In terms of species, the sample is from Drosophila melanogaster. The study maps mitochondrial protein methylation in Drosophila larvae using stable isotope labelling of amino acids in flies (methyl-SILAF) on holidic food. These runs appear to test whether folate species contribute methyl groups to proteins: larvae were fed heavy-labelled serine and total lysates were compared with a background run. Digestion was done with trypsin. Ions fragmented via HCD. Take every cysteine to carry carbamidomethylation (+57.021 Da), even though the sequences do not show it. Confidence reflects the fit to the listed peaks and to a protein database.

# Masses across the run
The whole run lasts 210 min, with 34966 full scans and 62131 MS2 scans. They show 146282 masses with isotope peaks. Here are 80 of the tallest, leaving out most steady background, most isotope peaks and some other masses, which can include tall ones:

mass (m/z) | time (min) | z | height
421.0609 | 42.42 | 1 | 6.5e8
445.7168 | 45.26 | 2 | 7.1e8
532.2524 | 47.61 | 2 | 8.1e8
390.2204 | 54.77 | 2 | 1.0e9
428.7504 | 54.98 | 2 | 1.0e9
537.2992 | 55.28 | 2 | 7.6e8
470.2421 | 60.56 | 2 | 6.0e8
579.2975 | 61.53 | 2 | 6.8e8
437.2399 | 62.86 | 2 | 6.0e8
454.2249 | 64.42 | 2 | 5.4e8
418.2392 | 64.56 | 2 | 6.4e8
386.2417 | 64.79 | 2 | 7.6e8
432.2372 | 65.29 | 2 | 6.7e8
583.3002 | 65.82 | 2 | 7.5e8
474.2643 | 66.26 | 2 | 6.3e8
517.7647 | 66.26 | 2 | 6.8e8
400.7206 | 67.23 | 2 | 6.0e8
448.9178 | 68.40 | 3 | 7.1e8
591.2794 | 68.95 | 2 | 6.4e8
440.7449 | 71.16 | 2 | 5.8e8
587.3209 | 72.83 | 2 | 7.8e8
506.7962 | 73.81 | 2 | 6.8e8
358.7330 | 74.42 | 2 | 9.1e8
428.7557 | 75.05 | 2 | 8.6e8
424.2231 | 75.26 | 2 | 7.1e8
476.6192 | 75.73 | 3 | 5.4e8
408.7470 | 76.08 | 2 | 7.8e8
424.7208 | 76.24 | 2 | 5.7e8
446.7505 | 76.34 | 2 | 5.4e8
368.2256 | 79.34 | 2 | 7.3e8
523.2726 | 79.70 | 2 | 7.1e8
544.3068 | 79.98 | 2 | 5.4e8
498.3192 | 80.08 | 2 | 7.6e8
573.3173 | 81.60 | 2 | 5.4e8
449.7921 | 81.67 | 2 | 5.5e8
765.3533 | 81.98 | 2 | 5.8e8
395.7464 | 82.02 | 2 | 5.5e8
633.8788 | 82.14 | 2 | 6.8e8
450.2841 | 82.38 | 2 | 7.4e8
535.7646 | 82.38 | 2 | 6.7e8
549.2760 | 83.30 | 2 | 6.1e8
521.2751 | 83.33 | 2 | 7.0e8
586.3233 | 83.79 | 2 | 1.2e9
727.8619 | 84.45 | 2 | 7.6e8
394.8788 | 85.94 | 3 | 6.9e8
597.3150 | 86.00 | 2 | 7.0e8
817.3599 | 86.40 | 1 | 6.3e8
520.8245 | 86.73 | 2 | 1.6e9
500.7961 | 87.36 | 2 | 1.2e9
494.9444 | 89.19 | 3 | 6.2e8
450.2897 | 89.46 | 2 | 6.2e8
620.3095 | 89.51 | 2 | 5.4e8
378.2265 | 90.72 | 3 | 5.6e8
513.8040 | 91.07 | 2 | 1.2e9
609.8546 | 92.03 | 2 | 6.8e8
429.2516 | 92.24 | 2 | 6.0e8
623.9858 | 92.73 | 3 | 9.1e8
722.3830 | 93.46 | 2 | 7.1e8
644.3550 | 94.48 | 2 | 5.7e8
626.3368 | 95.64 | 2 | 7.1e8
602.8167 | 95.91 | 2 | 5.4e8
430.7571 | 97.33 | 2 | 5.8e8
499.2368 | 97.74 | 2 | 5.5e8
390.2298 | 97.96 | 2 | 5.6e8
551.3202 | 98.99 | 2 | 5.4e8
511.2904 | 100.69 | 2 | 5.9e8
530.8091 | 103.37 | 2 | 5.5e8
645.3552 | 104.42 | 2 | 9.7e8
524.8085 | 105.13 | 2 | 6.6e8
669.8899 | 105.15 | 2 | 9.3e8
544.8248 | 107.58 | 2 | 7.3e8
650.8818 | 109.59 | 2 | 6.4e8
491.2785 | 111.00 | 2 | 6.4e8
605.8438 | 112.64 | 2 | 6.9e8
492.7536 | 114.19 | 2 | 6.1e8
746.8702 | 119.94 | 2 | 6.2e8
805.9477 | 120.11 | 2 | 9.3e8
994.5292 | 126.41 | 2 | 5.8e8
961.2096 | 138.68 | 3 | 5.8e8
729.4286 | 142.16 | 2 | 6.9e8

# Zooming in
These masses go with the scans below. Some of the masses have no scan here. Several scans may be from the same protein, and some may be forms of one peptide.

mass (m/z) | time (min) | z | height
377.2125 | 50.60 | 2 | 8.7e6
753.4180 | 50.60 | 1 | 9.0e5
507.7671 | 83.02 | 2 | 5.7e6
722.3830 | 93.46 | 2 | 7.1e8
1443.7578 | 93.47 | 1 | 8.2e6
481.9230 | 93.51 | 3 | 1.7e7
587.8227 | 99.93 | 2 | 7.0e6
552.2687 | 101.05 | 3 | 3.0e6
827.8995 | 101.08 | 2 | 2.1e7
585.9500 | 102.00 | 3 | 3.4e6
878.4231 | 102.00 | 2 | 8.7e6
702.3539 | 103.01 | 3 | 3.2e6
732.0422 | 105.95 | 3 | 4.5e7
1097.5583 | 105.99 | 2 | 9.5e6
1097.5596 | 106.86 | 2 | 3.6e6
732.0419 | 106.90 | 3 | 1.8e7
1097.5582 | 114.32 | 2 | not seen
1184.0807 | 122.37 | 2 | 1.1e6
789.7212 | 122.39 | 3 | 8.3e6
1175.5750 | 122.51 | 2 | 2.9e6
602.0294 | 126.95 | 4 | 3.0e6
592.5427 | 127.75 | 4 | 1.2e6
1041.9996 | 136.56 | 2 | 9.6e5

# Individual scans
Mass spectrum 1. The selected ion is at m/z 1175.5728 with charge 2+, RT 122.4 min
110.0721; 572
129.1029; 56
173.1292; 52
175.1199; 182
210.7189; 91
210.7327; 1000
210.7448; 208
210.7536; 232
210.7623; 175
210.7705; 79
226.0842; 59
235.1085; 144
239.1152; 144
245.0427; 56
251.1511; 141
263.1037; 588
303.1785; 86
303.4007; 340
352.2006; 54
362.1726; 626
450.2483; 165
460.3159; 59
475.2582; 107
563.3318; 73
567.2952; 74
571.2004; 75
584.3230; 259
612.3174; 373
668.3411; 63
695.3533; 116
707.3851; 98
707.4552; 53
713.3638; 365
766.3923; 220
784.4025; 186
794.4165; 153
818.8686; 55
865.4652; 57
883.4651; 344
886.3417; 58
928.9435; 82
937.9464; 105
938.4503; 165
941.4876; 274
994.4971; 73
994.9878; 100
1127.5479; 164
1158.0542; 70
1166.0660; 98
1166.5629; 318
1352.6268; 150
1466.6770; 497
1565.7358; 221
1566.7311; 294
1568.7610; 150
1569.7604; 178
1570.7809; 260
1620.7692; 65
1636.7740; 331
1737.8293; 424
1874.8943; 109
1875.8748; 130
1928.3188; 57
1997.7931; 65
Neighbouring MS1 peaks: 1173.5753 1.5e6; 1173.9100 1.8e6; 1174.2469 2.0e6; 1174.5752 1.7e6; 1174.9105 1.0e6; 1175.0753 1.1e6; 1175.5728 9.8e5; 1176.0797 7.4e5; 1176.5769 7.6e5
Fragment annotation: 362.1726 is b3 | 263.1037 is b2 | 110.0721 is imm. H | 612.3174 is b5 | 713.3638 is b6 | 883.4651 is b8 | 1166.5629 is precursor-H2O^2+ | 1566.7311 is y14 | 941.4876 is y8 | 584.3230 is a5 | 766.3923 is b7-H2O | 784.4025 is b7 | 175.1199 is y1 | 450.2483 is y3 | 794.4165 is y7 | 1352.6268 is y12-H2O | 235.1085 is a2 | 239.1152 is int. HT | 251.1511 is int. LH | 1875.8748 is y17 | 695.3533 is b6-H2O | 475.2582 is b4 | 994.9878 is y18^2+ | 707.3851 is y6 | 303.1785 is y2 | 563.3318 is y4 | 865.4652 is b8-H2O | 352.2006 is int. LHT
First choice: DFVLHTAVN[Ammonia-loss]DGQEFSGSIFQR (35%)
From: Voltage-dependent anion-selective channel (porin, Q94920), if the peptide is right

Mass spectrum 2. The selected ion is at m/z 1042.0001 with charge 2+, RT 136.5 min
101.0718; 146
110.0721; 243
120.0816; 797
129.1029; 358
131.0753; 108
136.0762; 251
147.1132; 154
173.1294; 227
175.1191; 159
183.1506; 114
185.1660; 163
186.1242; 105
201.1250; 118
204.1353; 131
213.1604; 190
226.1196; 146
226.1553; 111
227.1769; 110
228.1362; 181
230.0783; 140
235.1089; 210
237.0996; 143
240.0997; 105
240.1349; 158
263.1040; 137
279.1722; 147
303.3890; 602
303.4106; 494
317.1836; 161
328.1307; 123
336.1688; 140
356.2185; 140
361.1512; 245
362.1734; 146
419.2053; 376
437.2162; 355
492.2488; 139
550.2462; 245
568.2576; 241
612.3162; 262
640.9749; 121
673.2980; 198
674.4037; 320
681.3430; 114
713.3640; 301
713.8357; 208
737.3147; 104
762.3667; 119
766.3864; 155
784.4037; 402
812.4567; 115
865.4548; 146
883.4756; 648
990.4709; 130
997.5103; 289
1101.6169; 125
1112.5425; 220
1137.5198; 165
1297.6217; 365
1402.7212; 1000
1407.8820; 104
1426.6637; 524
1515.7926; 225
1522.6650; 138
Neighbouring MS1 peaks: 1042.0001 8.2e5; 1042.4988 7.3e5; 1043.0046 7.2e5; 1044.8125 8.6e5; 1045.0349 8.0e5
Fragment annotation: 120.0816 is imm. F | 883.4756 is b8 | 1426.6637 is b13 | 784.4037 is b7 | 1297.6217 is b12 | 713.3640 is b6 | 997.5103 is b9 | 612.3162 is b5 | 110.0721 is imm. H | 1112.5425 is b10 | 235.1089 is a2 | 713.8357 is b13^2+ | 766.3864 is b7-H2O | 279.1722 is y2 | 101.0718 is imm. Q | 865.4548 is b8-H2O | 362.1734 is b3 | 492.2488 is y5-H2O | 263.1040 is b2
First choice: DFVLHTAVNDGQEFSGSIF (99%)
From: Voltage-dependent anion-selective channel (porin, Q94920)

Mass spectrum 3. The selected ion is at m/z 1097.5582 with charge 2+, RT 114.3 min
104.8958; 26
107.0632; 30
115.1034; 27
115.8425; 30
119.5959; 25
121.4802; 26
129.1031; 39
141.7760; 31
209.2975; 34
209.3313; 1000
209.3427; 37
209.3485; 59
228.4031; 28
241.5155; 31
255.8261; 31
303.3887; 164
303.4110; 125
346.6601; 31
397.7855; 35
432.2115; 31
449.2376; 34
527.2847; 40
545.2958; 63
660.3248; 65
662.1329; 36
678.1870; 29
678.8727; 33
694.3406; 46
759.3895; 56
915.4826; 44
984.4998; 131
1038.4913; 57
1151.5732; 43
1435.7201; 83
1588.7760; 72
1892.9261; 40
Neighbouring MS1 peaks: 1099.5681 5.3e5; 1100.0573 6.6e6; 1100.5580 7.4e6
Fragment annotation: 1435.7201 is y14 | 660.3248 is b6 | 545.2958 is b5 | 1038.4913 is y10 | 759.3895 is b7 | 694.3406 is y7 | 915.4826 is b9 | 1151.5732 is y11 | 527.2847 is b5-H2O | 129.1031 is y1-H2O | 449.2376 is y4 | 432.2115 is b4
First choice: TSDKLDVGVQLSWASGTSNTK (90%)
From: Voltage-dependent anion-selective channel (porin, Q94920)

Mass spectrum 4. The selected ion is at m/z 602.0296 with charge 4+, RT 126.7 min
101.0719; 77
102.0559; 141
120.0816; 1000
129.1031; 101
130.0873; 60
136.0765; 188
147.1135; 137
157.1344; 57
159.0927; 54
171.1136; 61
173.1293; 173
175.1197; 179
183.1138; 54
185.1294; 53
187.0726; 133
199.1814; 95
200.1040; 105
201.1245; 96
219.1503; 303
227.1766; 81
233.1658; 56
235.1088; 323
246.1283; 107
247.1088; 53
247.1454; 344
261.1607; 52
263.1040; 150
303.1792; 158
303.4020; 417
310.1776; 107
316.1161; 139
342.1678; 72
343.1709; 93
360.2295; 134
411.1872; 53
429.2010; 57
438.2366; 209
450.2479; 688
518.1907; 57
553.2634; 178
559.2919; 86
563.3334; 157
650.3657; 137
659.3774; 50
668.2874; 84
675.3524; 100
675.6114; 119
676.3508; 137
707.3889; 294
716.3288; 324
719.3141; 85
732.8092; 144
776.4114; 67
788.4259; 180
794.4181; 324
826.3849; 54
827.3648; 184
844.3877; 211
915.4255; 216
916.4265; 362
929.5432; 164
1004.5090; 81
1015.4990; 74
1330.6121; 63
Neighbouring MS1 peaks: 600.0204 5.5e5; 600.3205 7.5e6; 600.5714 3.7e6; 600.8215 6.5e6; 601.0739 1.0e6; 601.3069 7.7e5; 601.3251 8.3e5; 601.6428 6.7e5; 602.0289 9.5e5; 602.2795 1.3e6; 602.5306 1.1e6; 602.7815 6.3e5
Fragment annotation: 120.0816 is imm. F | 450.2479 is y3 | 794.4181 is y7 | 235.1088 is a2 | 707.3889 is y6 | 175.1197 is y1 | 303.1792 is y2 | 563.3334 is y4 | 263.1040 is b2 | 732.8092 is b13^2+ | 102.0559 is imm. E | 650.3657 is y5 | 360.2295 is int. FVL | 668.2874 is b12^2+ | 101.0719 is imm. Q | 776.4114 is y7-H2O
First choice: DFVLHTAVNDGQEFSGSIFQR with a calcium ion in place of two protons (+37.947 Da) (unlocalised) (90%)
From: Voltage-dependent anion-selective channel (porin, Q94920)

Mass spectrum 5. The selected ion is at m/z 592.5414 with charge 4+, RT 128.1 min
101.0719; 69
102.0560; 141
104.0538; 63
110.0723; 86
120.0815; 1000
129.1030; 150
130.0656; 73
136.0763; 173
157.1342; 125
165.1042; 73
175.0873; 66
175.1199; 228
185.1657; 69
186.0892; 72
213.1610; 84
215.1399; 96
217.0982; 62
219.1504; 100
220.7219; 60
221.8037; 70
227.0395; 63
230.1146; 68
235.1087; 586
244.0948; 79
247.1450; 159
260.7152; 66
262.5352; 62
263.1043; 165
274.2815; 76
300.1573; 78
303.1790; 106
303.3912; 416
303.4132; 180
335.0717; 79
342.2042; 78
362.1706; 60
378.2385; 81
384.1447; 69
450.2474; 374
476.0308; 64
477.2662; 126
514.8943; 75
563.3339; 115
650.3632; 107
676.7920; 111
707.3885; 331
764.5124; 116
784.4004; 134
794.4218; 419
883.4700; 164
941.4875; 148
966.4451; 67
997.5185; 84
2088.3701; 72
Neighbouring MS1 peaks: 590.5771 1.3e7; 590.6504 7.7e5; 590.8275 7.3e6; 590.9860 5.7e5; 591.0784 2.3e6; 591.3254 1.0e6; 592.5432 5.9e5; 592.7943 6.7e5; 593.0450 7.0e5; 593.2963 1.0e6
Against scan 4, this peptide measures about 37.95 Da lighter. Shared peaks include that scan's b2, y1, y2, y3, y4, y5, y6 and y7.
Fragment annotation: 120.0815 is imm. F | 235.1087 is a2 | 794.4218 is y7 | 450.2474 is y3 | 707.3885 is y6 | 175.1199 is y1 | 263.1043 is b2 | 883.4700 is b8 | 247.1450 is int. FV | 941.4875 is y8 | 102.0560 is imm. E | 784.4004 is b7 | 563.3339 is y4 | 650.3632 is y5 | 303.1790 is y2 | 219.1504 is int. FV-CO | 110.0723 is imm. H | 997.5185 is b9 | 213.1610 is int. VL | 186.0892 is int. GQ | 185.1657 is int. VL-CO | 101.0719 is imm. Q | 362.1706 is b3
First choice: DFVLHTAVNDGQEFSGSIFQR (99%)
From: Voltage-dependent anion-selective channel (porin, Q94920)

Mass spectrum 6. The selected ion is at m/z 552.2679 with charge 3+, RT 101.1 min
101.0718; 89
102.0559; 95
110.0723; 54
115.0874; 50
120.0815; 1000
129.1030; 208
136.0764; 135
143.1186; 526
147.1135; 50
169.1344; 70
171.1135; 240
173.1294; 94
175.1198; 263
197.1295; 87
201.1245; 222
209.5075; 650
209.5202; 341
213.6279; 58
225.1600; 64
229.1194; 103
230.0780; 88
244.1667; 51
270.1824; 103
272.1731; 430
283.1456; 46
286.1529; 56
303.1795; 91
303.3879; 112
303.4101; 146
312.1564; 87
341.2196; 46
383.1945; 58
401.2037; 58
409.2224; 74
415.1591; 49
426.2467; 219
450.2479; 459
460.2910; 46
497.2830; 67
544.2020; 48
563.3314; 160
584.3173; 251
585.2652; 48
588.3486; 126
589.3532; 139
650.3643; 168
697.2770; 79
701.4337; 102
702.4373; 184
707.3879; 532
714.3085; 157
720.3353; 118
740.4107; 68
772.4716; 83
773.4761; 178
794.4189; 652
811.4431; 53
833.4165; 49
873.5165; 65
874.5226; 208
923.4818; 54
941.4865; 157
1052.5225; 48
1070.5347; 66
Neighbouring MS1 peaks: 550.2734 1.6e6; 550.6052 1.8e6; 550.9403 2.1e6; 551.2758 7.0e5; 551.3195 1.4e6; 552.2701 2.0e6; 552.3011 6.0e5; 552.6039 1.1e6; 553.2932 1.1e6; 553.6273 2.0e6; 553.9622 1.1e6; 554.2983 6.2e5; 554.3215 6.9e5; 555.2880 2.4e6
Compared with scan 5, the neutral mass is about 712.35 Da lighter. Shared peaks include scan 5's y1, y2, y3, y4, y5, y6, y7 and y8. Moved by the same mass: scan 5's b8 to 171.1135 (b2 here).
Fragment annotation: 120.0815 is imm. F | 794.4189 is y7 | 707.3879 is y6 | 143.1186 is a2 | 450.2479 is y3 | 175.1198 is y1 | 171.1135 is b2 | 201.1245 is int. SI | 650.3643 is y5 | 563.3314 is y4 | 714.3085 is b7 | 941.4865 is y8 | 102.0559 is imm. E | 173.1294 is int. SI-CO | 303.1795 is y2 | 101.0718 is imm. Q | 230.0780 is int. ND | 697.2770 is b7-NH3 | 1070.5347 is y9 | 286.1529 is y2-NH3 | 923.4818 is y8-H2O | 415.1591 is int. NDGQ | 1052.5225 is y9-H2O | 585.2652 is b6
First choice: AVNDGQEFSGSIFQR (99%)
From: Voltage-dependent anion-selective channel (porin, Q94920)

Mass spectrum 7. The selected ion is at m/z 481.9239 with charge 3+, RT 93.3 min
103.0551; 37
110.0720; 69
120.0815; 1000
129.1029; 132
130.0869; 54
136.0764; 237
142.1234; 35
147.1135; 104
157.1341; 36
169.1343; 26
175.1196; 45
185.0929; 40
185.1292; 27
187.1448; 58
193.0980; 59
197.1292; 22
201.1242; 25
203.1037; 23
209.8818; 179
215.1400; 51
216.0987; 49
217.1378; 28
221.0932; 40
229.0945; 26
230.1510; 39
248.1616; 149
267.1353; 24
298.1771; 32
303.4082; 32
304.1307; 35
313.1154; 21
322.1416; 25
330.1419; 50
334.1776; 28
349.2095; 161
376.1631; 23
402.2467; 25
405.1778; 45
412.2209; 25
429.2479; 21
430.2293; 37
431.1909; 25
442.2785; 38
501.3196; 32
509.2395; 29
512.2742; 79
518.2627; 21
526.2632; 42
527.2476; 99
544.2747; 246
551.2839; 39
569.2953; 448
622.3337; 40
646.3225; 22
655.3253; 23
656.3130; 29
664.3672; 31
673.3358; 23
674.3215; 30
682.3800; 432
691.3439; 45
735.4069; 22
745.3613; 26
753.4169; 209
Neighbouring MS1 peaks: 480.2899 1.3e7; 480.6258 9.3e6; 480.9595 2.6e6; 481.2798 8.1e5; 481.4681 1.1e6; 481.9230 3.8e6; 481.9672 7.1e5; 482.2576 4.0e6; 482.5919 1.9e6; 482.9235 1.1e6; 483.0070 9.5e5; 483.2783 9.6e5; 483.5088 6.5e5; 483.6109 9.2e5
Fragment annotation: 120.0815 is imm. F | 569.2953 is y5 | 682.3800 is y6 | 544.2747 is b5 | 136.0764 is imm. Y | 753.4169 is y7 | 349.2095 is y3 | 248.1616 is y2 | 129.1029 is y1-H2O | 147.1135 is y1 | 527.2476 is b5-NH3 | 512.2742 is y4 | 193.0980 is int. GY-CO | 187.1448 is a2 | 130.0869 is y1-NH3 | 215.1400 is b2 | 330.1419 is int. TNN | 216.0987 is int. TN | 691.3439 is b6 | 526.2632 is b5-H2O | 185.0929 is int. TT-H2O | 221.0932 is int. GY | 230.1510 is y2-H2O | 551.2839 is y5-H2O | 430.2293 is b4 | 157.1341 is int. AL-CO | 304.1307 is int. GYT-H2O | 298.1771 is b3-H2O | 664.3672 is y6-H2O | 674.3215 is b6-NH3 | 334.1776 is int. LGY | 185.1292 is int. AL | 745.3613 is b7-NH3 | 229.0945 is int. NN | 431.1909 is int. TTNN | 322.1416 is int. GYT | 412.2209 is b4-H2O | 203.1037 is int. TT | 376.1631 is int. NNF | 673.3358 is b6-H2O | 197.1292 is b2-H2O | 735.4069 is y7-H2O
First choice: LTTNNFALGYTTK (99%)
From: Voltage-dependent anion-selective channel (porin, Q94920)

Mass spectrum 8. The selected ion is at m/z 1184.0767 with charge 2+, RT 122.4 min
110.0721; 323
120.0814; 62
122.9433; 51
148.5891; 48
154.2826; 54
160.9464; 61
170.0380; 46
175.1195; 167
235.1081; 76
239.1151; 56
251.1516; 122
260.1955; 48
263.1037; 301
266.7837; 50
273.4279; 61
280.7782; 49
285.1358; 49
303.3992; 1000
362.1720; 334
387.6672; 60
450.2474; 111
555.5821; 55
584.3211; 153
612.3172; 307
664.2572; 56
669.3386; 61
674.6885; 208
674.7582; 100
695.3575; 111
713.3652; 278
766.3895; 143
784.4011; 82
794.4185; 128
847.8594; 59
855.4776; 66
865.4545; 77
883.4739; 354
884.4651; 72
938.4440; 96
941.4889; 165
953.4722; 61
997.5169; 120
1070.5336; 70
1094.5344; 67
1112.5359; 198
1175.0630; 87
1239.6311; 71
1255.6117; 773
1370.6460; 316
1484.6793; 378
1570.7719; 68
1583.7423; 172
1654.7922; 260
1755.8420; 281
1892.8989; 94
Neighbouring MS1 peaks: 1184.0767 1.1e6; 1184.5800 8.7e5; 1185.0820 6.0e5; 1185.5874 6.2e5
Same neutral mass as scan 5, at another charge, but 6 min earlier. Recurring here: that scan's b3, b7, b8, b9, y1, y3, y7 and y8.
Fragment annotation: 1255.6117 is y11 | 1484.6793 is y13 | 883.4739 is b8 | 362.1720 is b3 | 110.0721 is imm. H | 1370.6460 is y12 | 612.3172 is b5 | 263.1037 is b2 | 1755.8420 is y16 | 713.3652 is b6 | 1654.7922 is y15 | 1112.5359 is b10 | 1583.7423 is y14 | 175.1195 is y1 | 941.4889 is y8 | 584.3211 is a5 | 766.3895 is b7-H2O | 794.4185 is y7 | 251.1516 is int. LH | 997.5169 is b9 | 450.2474 is y3 | 695.3575 is b6-H2O | 938.4440 is y17-NH3^2+ | 1892.8989 is y17 | 1175.0630 is precursor-H2O^2+ | 784.4011 is b7 | 865.4545 is b8-H2O | 235.1081 is a2 | 1070.5336 is y9 | 1094.5344 is b10-H2O | 855.4776 is a8 | 120.0814 is imm. F | 239.1151 is int. HT
First choice: DFVLHTAVNDGQEFSGSIFQR (99%)
From: Voltage-dependent anion-selective channel (porin, Q94920)

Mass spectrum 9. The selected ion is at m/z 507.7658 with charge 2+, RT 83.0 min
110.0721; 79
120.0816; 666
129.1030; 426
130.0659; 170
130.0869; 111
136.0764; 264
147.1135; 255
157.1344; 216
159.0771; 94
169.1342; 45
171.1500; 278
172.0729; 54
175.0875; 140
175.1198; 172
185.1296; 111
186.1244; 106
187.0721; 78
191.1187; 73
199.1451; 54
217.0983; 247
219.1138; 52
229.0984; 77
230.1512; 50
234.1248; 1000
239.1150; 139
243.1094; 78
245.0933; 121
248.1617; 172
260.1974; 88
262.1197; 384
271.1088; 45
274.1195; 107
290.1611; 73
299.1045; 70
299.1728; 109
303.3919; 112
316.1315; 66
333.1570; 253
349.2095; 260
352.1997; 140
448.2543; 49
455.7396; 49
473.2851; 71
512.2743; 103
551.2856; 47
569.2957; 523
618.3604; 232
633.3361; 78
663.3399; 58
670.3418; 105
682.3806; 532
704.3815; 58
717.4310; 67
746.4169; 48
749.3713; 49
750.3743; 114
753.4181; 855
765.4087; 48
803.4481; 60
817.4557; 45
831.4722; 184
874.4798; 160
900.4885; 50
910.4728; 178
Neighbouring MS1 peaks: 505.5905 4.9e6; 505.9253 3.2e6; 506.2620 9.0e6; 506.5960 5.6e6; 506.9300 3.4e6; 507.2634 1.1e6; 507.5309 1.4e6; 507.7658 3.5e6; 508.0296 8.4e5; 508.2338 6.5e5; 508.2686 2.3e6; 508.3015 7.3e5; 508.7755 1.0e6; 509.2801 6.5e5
Compared with scan 7, this peptide measures about 429.23 Da lighter. Shared peaks include that scan's y1, y2, y3, y4, y5, y6 and y7.
Fragment annotation: 234.1248 is a2 | 753.4181 is y7 | 120.0816 is imm. F | 682.3806 is y6 | 569.2957 is y5 | 129.1030 is y1-H2O | 262.1197 is b2 | 136.0764 is imm. Y | 349.2095 is y3 | 147.1135 is y1 | 333.1570 is b3 | 157.1344 is int. AL-CO | 248.1617 is y2 | 245.0933 is b2-NH3 | 130.0869 is y1-NH3 | 185.1296 is int. AL | 512.2743 is y4 | 191.1187 is int. FA-CO | 316.1315 is b3-NH3 | 219.1138 is int. FA | 900.4885 is y8 | 230.1512 is y2-H2O | 749.3713 is b7-H2O | 551.2856 is y5-H2O
First choice: NFALGYTTK (90%)
From: Voltage-dependent anion-selective channel (porin, Q94920)

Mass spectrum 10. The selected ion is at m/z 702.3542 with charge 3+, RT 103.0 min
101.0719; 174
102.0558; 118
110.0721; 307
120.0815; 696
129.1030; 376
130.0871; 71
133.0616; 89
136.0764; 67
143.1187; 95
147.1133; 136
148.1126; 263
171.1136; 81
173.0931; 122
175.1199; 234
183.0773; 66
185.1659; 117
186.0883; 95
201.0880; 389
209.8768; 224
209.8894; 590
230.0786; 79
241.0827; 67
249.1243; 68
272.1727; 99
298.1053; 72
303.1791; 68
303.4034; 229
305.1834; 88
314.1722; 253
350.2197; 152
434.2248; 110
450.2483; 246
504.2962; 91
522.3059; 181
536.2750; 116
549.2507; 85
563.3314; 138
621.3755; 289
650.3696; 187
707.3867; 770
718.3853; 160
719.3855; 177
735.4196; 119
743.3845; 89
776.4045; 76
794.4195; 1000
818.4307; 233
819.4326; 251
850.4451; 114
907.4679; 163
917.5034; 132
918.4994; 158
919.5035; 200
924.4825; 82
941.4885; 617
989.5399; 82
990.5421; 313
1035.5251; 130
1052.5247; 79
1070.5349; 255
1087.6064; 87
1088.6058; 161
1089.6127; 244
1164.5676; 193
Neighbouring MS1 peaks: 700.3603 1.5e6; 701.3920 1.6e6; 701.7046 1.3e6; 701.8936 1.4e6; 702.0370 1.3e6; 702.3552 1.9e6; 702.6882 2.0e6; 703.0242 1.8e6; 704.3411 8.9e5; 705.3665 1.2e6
Relative to scan 5, the neutral mass is about 262.10 Da lighter. The peaks in common include that scan's y1, y2, y3, y4, y5, y6, y7 and y8. Moved by the same mass: scan 5's b7 to 522.3059 (b5 here), b8 to 621.3755 (b6 here), b9 to 735.4196 (b7 here).
Fragment annotation: 794.4195 is y7 | 707.3867 is y6 | 120.0815 is imm. F | 941.4885 is y8 | 110.0721 is imm. H | 621.3755 is b6 | 1070.5349 is y9 | 450.2483 is y3 | 175.1199 is y1 | 1164.5676 is b11 | 650.3696 is y5 | 522.3059 is b5 | 101.0719 is imm. Q | 907.4679 is b9 | 718.3853 is b7-NH3 | 350.2197 is b3 | 563.3314 is y4 | 1035.5251 is b10 | 173.0931 is int. TA | 735.4196 is b7 | 102.0558 is imm. E | 185.1659 is a2 | 850.4451 is b8 | 186.0883 is int. GQ | 143.1187 is int. AV-CO | 504.2962 is b5-H2O | 171.1136 is int. AV | 230.0786 is int. ND | 1052.5247 is y9-H2O | 776.4045 is y7-H2O | 303.1791 is y2
First choice: VLHTAVNDGQEFSGSIFQR (99%)
From: Voltage-dependent anion-selective channel (porin, Q94920)

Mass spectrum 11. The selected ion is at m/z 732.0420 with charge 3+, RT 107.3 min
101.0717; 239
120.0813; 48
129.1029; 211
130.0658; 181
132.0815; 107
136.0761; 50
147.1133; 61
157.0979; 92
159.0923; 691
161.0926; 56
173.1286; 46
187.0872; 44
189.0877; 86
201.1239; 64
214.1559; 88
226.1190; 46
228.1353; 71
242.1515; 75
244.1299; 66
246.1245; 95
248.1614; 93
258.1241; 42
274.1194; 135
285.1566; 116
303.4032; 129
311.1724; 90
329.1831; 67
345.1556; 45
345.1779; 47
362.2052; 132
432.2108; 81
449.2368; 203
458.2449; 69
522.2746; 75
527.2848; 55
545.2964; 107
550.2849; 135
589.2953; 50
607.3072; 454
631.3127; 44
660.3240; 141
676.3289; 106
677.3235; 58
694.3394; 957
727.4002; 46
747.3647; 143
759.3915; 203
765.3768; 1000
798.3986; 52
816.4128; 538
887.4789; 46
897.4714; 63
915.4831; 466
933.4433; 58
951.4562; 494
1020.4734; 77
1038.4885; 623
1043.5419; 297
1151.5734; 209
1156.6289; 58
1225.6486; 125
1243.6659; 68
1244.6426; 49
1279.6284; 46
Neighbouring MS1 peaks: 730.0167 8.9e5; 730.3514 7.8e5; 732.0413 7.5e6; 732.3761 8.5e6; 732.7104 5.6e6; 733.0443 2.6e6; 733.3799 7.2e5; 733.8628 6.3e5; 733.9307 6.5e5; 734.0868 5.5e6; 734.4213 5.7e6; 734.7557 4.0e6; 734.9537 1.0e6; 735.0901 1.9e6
Same neutral mass as scan 3, at another charge, but 7 min earlier. Shared peaks include that scan's b5, b6, b7, b9, y4, y7, y10 and y11.
Fragment annotation: 765.3768 is y8 | 694.3394 is y7 | 159.0923 is imm. W | 1038.4885 is y10 | 816.4128 is b8 | 951.4562 is y9 | 915.4831 is b9 | 607.3072 is y6 | 1043.5419 is b10 | 101.0717 is imm. Q | 129.1029 is y1-H2O | 1151.5734 is y11 | 759.3915 is b7 | 449.2368 is y4 | 747.3647 is y8-H2O | 660.3240 is b6 | 550.2849 is y5 | 274.1194 is int. SW | 362.2052 is y3 | 1225.6486 is b12-H2O | 285.1566 is int. GVQ | 545.2964 is b5 | 676.3289 is y7-H2O | 246.1245 is int. SW-CO | 248.1614 is y2 | 157.0979 is int. VG | 311.1724 is int. QLS-H2O | 214.1559 is int. QL-CO | 189.0877 is b2 | 432.2108 is b4 | 1020.4734 is y10-H2O | 522.2746 is b10^2+ | 242.1515 is int. QL | 228.1353 is int. VQ | 458.2449 is b9^2+ | 1243.6659 is b12 | 329.1831 is int. QLS | 244.1299 is int. DK | 201.1239 is int. LS | 897.4714 is b9-H2O | 147.1133 is y1 | 1156.6289 is b11 | 933.4433 is y9-H2O | 161.0926 is a2 | 527.2848 is b5-H2O | 798.3986 is b8-H2O | 589.2953 is y6-H2O | 345.1779 is y3-NH3 | 1279.6284 is y12 | 173.1286 is int. LS-CO | 345.1556 is int. SWA | 631.3127 is y12-H2O^2+ | 258.1241 is int. WA
First choice: TSDKLDVGVQLSWASGTSNTK (99%)
From: Voltage-dependent anion-selective channel (porin, Q94920)

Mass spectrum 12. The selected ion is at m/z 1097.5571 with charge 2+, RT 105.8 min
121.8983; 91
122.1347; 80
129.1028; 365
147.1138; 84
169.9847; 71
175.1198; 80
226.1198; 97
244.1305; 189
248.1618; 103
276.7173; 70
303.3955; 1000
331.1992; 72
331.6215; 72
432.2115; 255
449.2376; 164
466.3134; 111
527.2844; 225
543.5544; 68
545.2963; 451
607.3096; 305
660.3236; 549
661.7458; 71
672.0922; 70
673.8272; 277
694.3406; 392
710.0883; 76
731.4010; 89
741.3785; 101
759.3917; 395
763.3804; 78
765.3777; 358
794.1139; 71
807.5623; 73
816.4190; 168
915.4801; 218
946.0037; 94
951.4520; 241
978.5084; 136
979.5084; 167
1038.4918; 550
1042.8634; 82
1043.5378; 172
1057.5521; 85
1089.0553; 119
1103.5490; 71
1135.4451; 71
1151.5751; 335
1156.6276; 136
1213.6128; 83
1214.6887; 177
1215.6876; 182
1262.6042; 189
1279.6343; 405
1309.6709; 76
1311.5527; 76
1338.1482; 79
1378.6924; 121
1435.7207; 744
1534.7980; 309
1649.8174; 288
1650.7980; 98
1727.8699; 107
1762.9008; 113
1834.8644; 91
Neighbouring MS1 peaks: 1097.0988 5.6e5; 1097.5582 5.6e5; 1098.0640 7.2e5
The same precursor as scan 3, but 9 min earlier. The peaks in common include that scan's b6, b7, b9, y4, y7, y10, y11 and y14.
Fragment annotation: 1435.7207 is y14 | 1038.4918 is y10 | 660.3236 is b6 | 545.2963 is b5 | 1279.6343 is y12 | 759.3917 is b7 | 694.3406 is y7 | 129.1028 is y1-H2O | 765.3777 is y8 | 1151.5751 is y11 | 1534.7980 is y15 | 607.3096 is y6 | 1649.8174 is y16 | 432.2115 is b4 | 951.4520 is y9 | 527.2844 is b5-H2O | 915.4801 is b9 | 1262.6042 is y12-NH3 | 244.1305 is int. DK | 1043.5378 is b10 | 816.4190 is b8 | 449.2376 is y4 | 1156.6276 is b11 | 1378.6924 is y13 | 1089.0553 is precursor-NH3^2+ | 1762.9008 is y17 | 1727.8699 is b17-H2O | 248.1618 is y2 | 741.3785 is b7-H2O | 946.0037 is y18^2+ | 731.4010 is a7 | 147.1138 is y1
First choice: TSDKLDVGVQLSWASGTSNTK (99%)
From: Voltage-dependent anion-selective channel (porin, Q94920)

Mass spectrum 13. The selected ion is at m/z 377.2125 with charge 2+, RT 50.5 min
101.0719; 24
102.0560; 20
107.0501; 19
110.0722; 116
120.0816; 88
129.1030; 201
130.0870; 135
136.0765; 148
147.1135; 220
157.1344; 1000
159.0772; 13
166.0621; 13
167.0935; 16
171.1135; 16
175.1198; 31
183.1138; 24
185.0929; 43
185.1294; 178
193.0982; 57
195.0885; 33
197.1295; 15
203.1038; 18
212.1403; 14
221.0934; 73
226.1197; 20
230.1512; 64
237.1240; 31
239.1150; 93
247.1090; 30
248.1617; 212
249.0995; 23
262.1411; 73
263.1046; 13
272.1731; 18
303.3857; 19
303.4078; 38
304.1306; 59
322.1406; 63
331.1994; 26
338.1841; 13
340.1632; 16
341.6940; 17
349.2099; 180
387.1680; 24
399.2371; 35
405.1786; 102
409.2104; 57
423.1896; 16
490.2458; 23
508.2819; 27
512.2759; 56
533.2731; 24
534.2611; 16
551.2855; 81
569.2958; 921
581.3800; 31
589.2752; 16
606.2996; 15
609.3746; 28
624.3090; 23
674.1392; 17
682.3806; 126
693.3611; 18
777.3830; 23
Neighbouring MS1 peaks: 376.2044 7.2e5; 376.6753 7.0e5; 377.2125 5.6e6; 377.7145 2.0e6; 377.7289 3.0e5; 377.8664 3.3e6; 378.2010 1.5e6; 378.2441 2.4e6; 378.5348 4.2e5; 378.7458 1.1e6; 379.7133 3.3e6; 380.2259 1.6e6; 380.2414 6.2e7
Compared with scan 9, the neutral mass is about 261.11 Da lighter. Recurring here: scan 9's y1, y2, y3, y4, y5 and y6.
Fragment annotation: 157.1344 is a2 | 569.2958 is y5 | 147.1135 is y1 | 248.1617 is y2 | 129.1030 is y1-H2O | 349.2099 is y3 | 185.1294 is b2 | 136.0765 is imm. Y | 130.0870 is y1-NH3 | 682.3806 is y6 | 551.2855 is y5-H2O | 221.0934 is int. GY | 230.1512 is y2-H2O | 322.1406 is int. GYT | 304.1306 is int. GYT-H2O | 193.0982 is int. GY-CO | 512.2759 is y4 | 185.0929 is int. TT-H2O | 331.1994 is y3-H2O | 203.1038 is int. TT | 341.6940 is y6^2+ | 423.1896 is int. GYTT | 171.1135 is int. LG
First choice: ALGYTTK (99%)
From: Voltage-dependent anion-selective channel (porin, Q94920)

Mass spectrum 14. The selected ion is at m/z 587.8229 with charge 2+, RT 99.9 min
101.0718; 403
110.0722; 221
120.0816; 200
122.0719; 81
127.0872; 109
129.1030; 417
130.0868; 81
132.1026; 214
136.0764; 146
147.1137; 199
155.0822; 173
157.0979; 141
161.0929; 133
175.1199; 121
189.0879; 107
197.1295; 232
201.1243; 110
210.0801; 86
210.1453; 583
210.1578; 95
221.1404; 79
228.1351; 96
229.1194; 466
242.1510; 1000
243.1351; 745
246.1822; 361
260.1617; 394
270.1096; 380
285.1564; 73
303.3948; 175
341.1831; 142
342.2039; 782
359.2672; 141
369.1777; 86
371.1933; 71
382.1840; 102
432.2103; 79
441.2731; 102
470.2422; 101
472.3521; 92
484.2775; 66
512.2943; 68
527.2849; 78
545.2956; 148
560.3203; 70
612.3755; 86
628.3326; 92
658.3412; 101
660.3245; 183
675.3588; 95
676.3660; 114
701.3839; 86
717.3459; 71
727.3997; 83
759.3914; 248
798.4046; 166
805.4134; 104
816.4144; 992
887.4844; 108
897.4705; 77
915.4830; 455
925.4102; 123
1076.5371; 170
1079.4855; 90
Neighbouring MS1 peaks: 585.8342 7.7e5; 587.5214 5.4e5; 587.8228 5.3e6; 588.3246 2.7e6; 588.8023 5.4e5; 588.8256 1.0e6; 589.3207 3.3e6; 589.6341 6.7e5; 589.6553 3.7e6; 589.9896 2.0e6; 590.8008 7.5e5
Against scan 12, the neutral mass is about 1019.47 Da lighter. Recurring here: scan 12's b4, b5, b6, b7, b8 and b9. Shifted by that mass: that scan's y11 to 132.1026 (y1 here), y12 to 260.1617 (y2 here).
Fragment annotation: 242.1510 is y2-H2O | 816.4144 is b8 | 342.2039 is y3-NH3 | 243.1351 is y2-NH3 | 915.4830 is b9 | 101.0718 is imm. Q | 260.1617 is y2 | 759.3914 is b7 | 132.1026 is y1 | 660.3245 is b6 | 798.4046 is b8-H2O | 545.2956 is b5 | 161.0929 is a2 | 887.4844 is a9 | 189.0879 is b2 | 432.2103 is b4 | 527.2849 is b5-H2O | 897.4705 is b9-H2O | 285.1564 is int. GVQ | 371.1933 is b7-H2O^2+
First choice: TSDKLDVGVQL (99%)
From: Voltage-dependent anion-selective channel (porin, Q94920)

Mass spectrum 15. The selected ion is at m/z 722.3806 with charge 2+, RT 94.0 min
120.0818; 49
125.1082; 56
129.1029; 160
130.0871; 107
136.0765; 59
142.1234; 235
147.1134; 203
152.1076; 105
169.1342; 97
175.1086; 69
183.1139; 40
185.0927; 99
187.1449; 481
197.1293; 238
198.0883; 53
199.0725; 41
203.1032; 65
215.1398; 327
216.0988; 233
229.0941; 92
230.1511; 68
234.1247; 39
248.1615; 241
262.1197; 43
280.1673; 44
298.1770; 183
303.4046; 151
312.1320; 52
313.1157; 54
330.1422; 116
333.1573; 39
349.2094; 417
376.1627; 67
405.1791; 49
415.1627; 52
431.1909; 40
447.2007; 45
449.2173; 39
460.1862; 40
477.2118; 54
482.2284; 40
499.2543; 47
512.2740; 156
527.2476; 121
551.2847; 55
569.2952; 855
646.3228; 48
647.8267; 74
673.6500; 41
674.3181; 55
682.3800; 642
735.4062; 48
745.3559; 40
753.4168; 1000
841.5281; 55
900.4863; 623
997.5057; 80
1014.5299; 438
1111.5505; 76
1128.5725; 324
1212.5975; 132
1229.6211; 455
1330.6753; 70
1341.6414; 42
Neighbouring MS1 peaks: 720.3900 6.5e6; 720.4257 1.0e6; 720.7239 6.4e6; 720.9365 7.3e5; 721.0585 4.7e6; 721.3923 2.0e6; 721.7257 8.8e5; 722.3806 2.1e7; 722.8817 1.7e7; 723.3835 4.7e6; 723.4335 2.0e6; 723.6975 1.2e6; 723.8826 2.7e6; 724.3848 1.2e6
Same neutral mass as scan 7, at another charge. Shared peaks include scan 7's b2, y1, y2, y3, y4, y5, y6 and y7.
Fragment annotation: 753.4168 is y7 | 569.2952 is y5 | 682.3800 is y6 | 900.4863 is y8 | 187.1449 is a2 | 1229.6211 is y11 | 1014.5299 is y9 | 349.2094 is y3 | 215.1398 is b2 | 1128.5725 is y10 | 248.1615 is y2 | 197.1293 is b2-H2O | 216.0988 is int. TN | 147.1134 is y1 | 298.1770 is b3-H2O | 129.1029 is y1-H2O | 512.2740 is y4 | 1212.5975 is y11-NH3 | 527.2476 is b5-NH3 | 330.1422 is int. TNN | 130.0871 is y1-NH3 | 185.0927 is int. TT-H2O | 229.0941 is int. NN | 997.5057 is y9-NH3 | 1111.5505 is y10-NH3 | 1330.6753 is y12 | 175.1086 is int. TT-CO | 230.1511 is y2-H2O | 376.1627 is int. NNF | 203.1032 is int. TT | 136.0765 is imm. Y | 551.2847 is y5-H2O | 674.3181 is b6-NH3 | 477.2118 is int. TNNF | 198.0883 is int. TN-H2O | 312.1320 is int. TNN-H2O | 120.0818 is imm. F | 735.4062 is y7-H2O | 499.2543 is y9-NH3^2+ | 447.2007 is int. NNFA | 262.1197 is int. NF | 431.1909 is int. TTNN | 745.3559 is b7-NH3 | 333.1573 is int. NFA | 234.1247 is int. NF-CO
First choice: LTTNNFALGYTTK (99%)
From: Voltage-dependent anion-selective channel (porin, Q94920)

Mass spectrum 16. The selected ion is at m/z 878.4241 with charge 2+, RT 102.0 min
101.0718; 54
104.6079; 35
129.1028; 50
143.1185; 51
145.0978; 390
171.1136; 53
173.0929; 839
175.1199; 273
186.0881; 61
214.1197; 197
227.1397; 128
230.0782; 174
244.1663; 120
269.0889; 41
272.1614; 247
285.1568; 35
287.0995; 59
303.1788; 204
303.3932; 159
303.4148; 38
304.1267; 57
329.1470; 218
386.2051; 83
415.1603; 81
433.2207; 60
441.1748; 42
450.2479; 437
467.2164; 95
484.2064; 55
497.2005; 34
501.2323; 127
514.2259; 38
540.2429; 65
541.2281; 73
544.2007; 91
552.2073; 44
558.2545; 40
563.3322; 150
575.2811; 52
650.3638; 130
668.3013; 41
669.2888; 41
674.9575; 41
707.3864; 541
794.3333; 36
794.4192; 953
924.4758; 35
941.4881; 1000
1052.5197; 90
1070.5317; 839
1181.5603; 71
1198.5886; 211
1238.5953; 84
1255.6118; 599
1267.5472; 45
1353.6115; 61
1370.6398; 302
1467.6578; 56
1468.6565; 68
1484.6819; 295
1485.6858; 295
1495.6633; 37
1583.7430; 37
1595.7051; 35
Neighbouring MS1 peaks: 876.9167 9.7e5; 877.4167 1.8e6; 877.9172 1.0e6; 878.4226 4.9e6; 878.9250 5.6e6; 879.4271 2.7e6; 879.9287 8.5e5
Against scan 6, this peptide measures about 101.05 Da heavier. The peaks in common include that scan's y2, y3, y4, y5, y6, y7, y8 and y9. Shifted by that mass: scan 6's b2 to 272.1614 (b3 here).
Fragment annotation: 941.4881 is y8 | 794.4192 is y7 | 173.0929 is b2 | 1070.5317 is y9 | 1255.6118 is y11 | 707.3864 is y6 | 450.2479 is y3 | 145.0978 is a2 | 1370.6398 is y12 | 1485.6858 is y13 iso1 | 1484.6819 is y13 | 175.1199 is y1 | 272.1614 is b3 | 329.1470 is int. VND | 1198.5886 is y10 | 303.1788 is y2 | 214.1197 is int. VN | 230.0782 is int. ND | 563.3322 is y4 | 650.3638 is y5 | 501.2323 is b5 | 244.1663 is a3 | 1052.5197 is y9-H2O | 1238.5953 is y11-NH3 | 386.2051 is b4 | 415.1603 is int. NDGQ | 541.2281 is b6-NH3 | 1181.5603 is y10-NH3 | 1468.6565 is y13-NH3 iso1 | 540.2429 is b6-H2O | 186.0881 is int. GQ | 1353.6115 is y12-NH3 | 433.2207 is y3-NH3 | 287.0995 is int. NDG | 1467.6578 is y13-NH3 | 484.2064 is b5-NH3 | 101.0718 is imm. Q | 171.1136 is int. AV | 143.1185 is int. AV-CO | 669.2888 is b7-NH3 | 668.3013 is b7-H2O | 558.2545 is b6 | 1583.7430 is y14 | 285.1568 is int. AVN
First choice: TAVNDGQEFSGSIFQR (99%)
From: Voltage-dependent anion-selective channel (porin, Q94920)

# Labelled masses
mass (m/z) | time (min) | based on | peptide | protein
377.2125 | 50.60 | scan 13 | ALGYTTK | porin
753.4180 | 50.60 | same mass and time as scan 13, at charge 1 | ALGYTTK | porin
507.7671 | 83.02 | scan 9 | NFALGYTTK | porin
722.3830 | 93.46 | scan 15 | LTTNNFALGYTTK | porin
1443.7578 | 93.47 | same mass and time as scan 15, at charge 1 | LTTNNFALGYTTK | porin
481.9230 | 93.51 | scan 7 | LTTNNFALGYTTK | porin
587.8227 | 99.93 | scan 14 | TSDKLDVGVQL | porin
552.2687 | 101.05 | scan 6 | AVNDGQEFSGSIFQR | porin
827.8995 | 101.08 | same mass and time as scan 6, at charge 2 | AVNDGQEFSGSIFQR | porin
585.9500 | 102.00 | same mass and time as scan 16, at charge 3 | TAVNDGQEFSGSIFQR | porin
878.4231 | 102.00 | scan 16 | TAVNDGQEFSGSIFQR | porin
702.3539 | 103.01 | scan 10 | VLHTAVNDGQEFSGSIFQR | porin
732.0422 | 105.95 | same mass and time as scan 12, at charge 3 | TSDKLDVGVQLSWASGTSNTK | porin
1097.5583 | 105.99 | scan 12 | TSDKLDVGVQLSWASGTSNTK | porin
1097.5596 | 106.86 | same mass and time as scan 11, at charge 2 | TSDKLDVGVQLSWASGTSNTK | porin
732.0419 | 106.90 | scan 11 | TSDKLDVGVQLSWASGTSNTK | porin
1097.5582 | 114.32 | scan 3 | TSDKLDVGVQLSWASGTSNTK | porin
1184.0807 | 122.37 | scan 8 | DFVLHTAVNDGQEFSGSIFQR | porin
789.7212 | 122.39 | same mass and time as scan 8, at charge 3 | DFVLHTAVNDGQEFSGSIFQR | porin
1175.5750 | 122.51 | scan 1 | DFVLHTAVN[Ammonia-loss]DGQEFSGSIFQR (only a guess) | porin, if the peptide is right
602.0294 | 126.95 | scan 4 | DFVLHTAVNDGQEFSGSIFQR plus a calcium ion in place of two protons (+37.947 Da), site not determined | porin
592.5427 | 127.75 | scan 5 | DFVLHTAVNDGQEFSGSIFQR | porin
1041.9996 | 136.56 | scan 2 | DFVLHTAVNDGQEFSGSIF | porin

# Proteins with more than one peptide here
- Scans 2, 3, 4, 5, 6, 7, 8, 9, 10, 11, 12, 13, 14, 15 and 16: 10 peptides of Voltage-dependent anion-selective channel (porin, Q94920). These scans cover residues 163-217 of its 282 residues. Scan 1 may belong here too.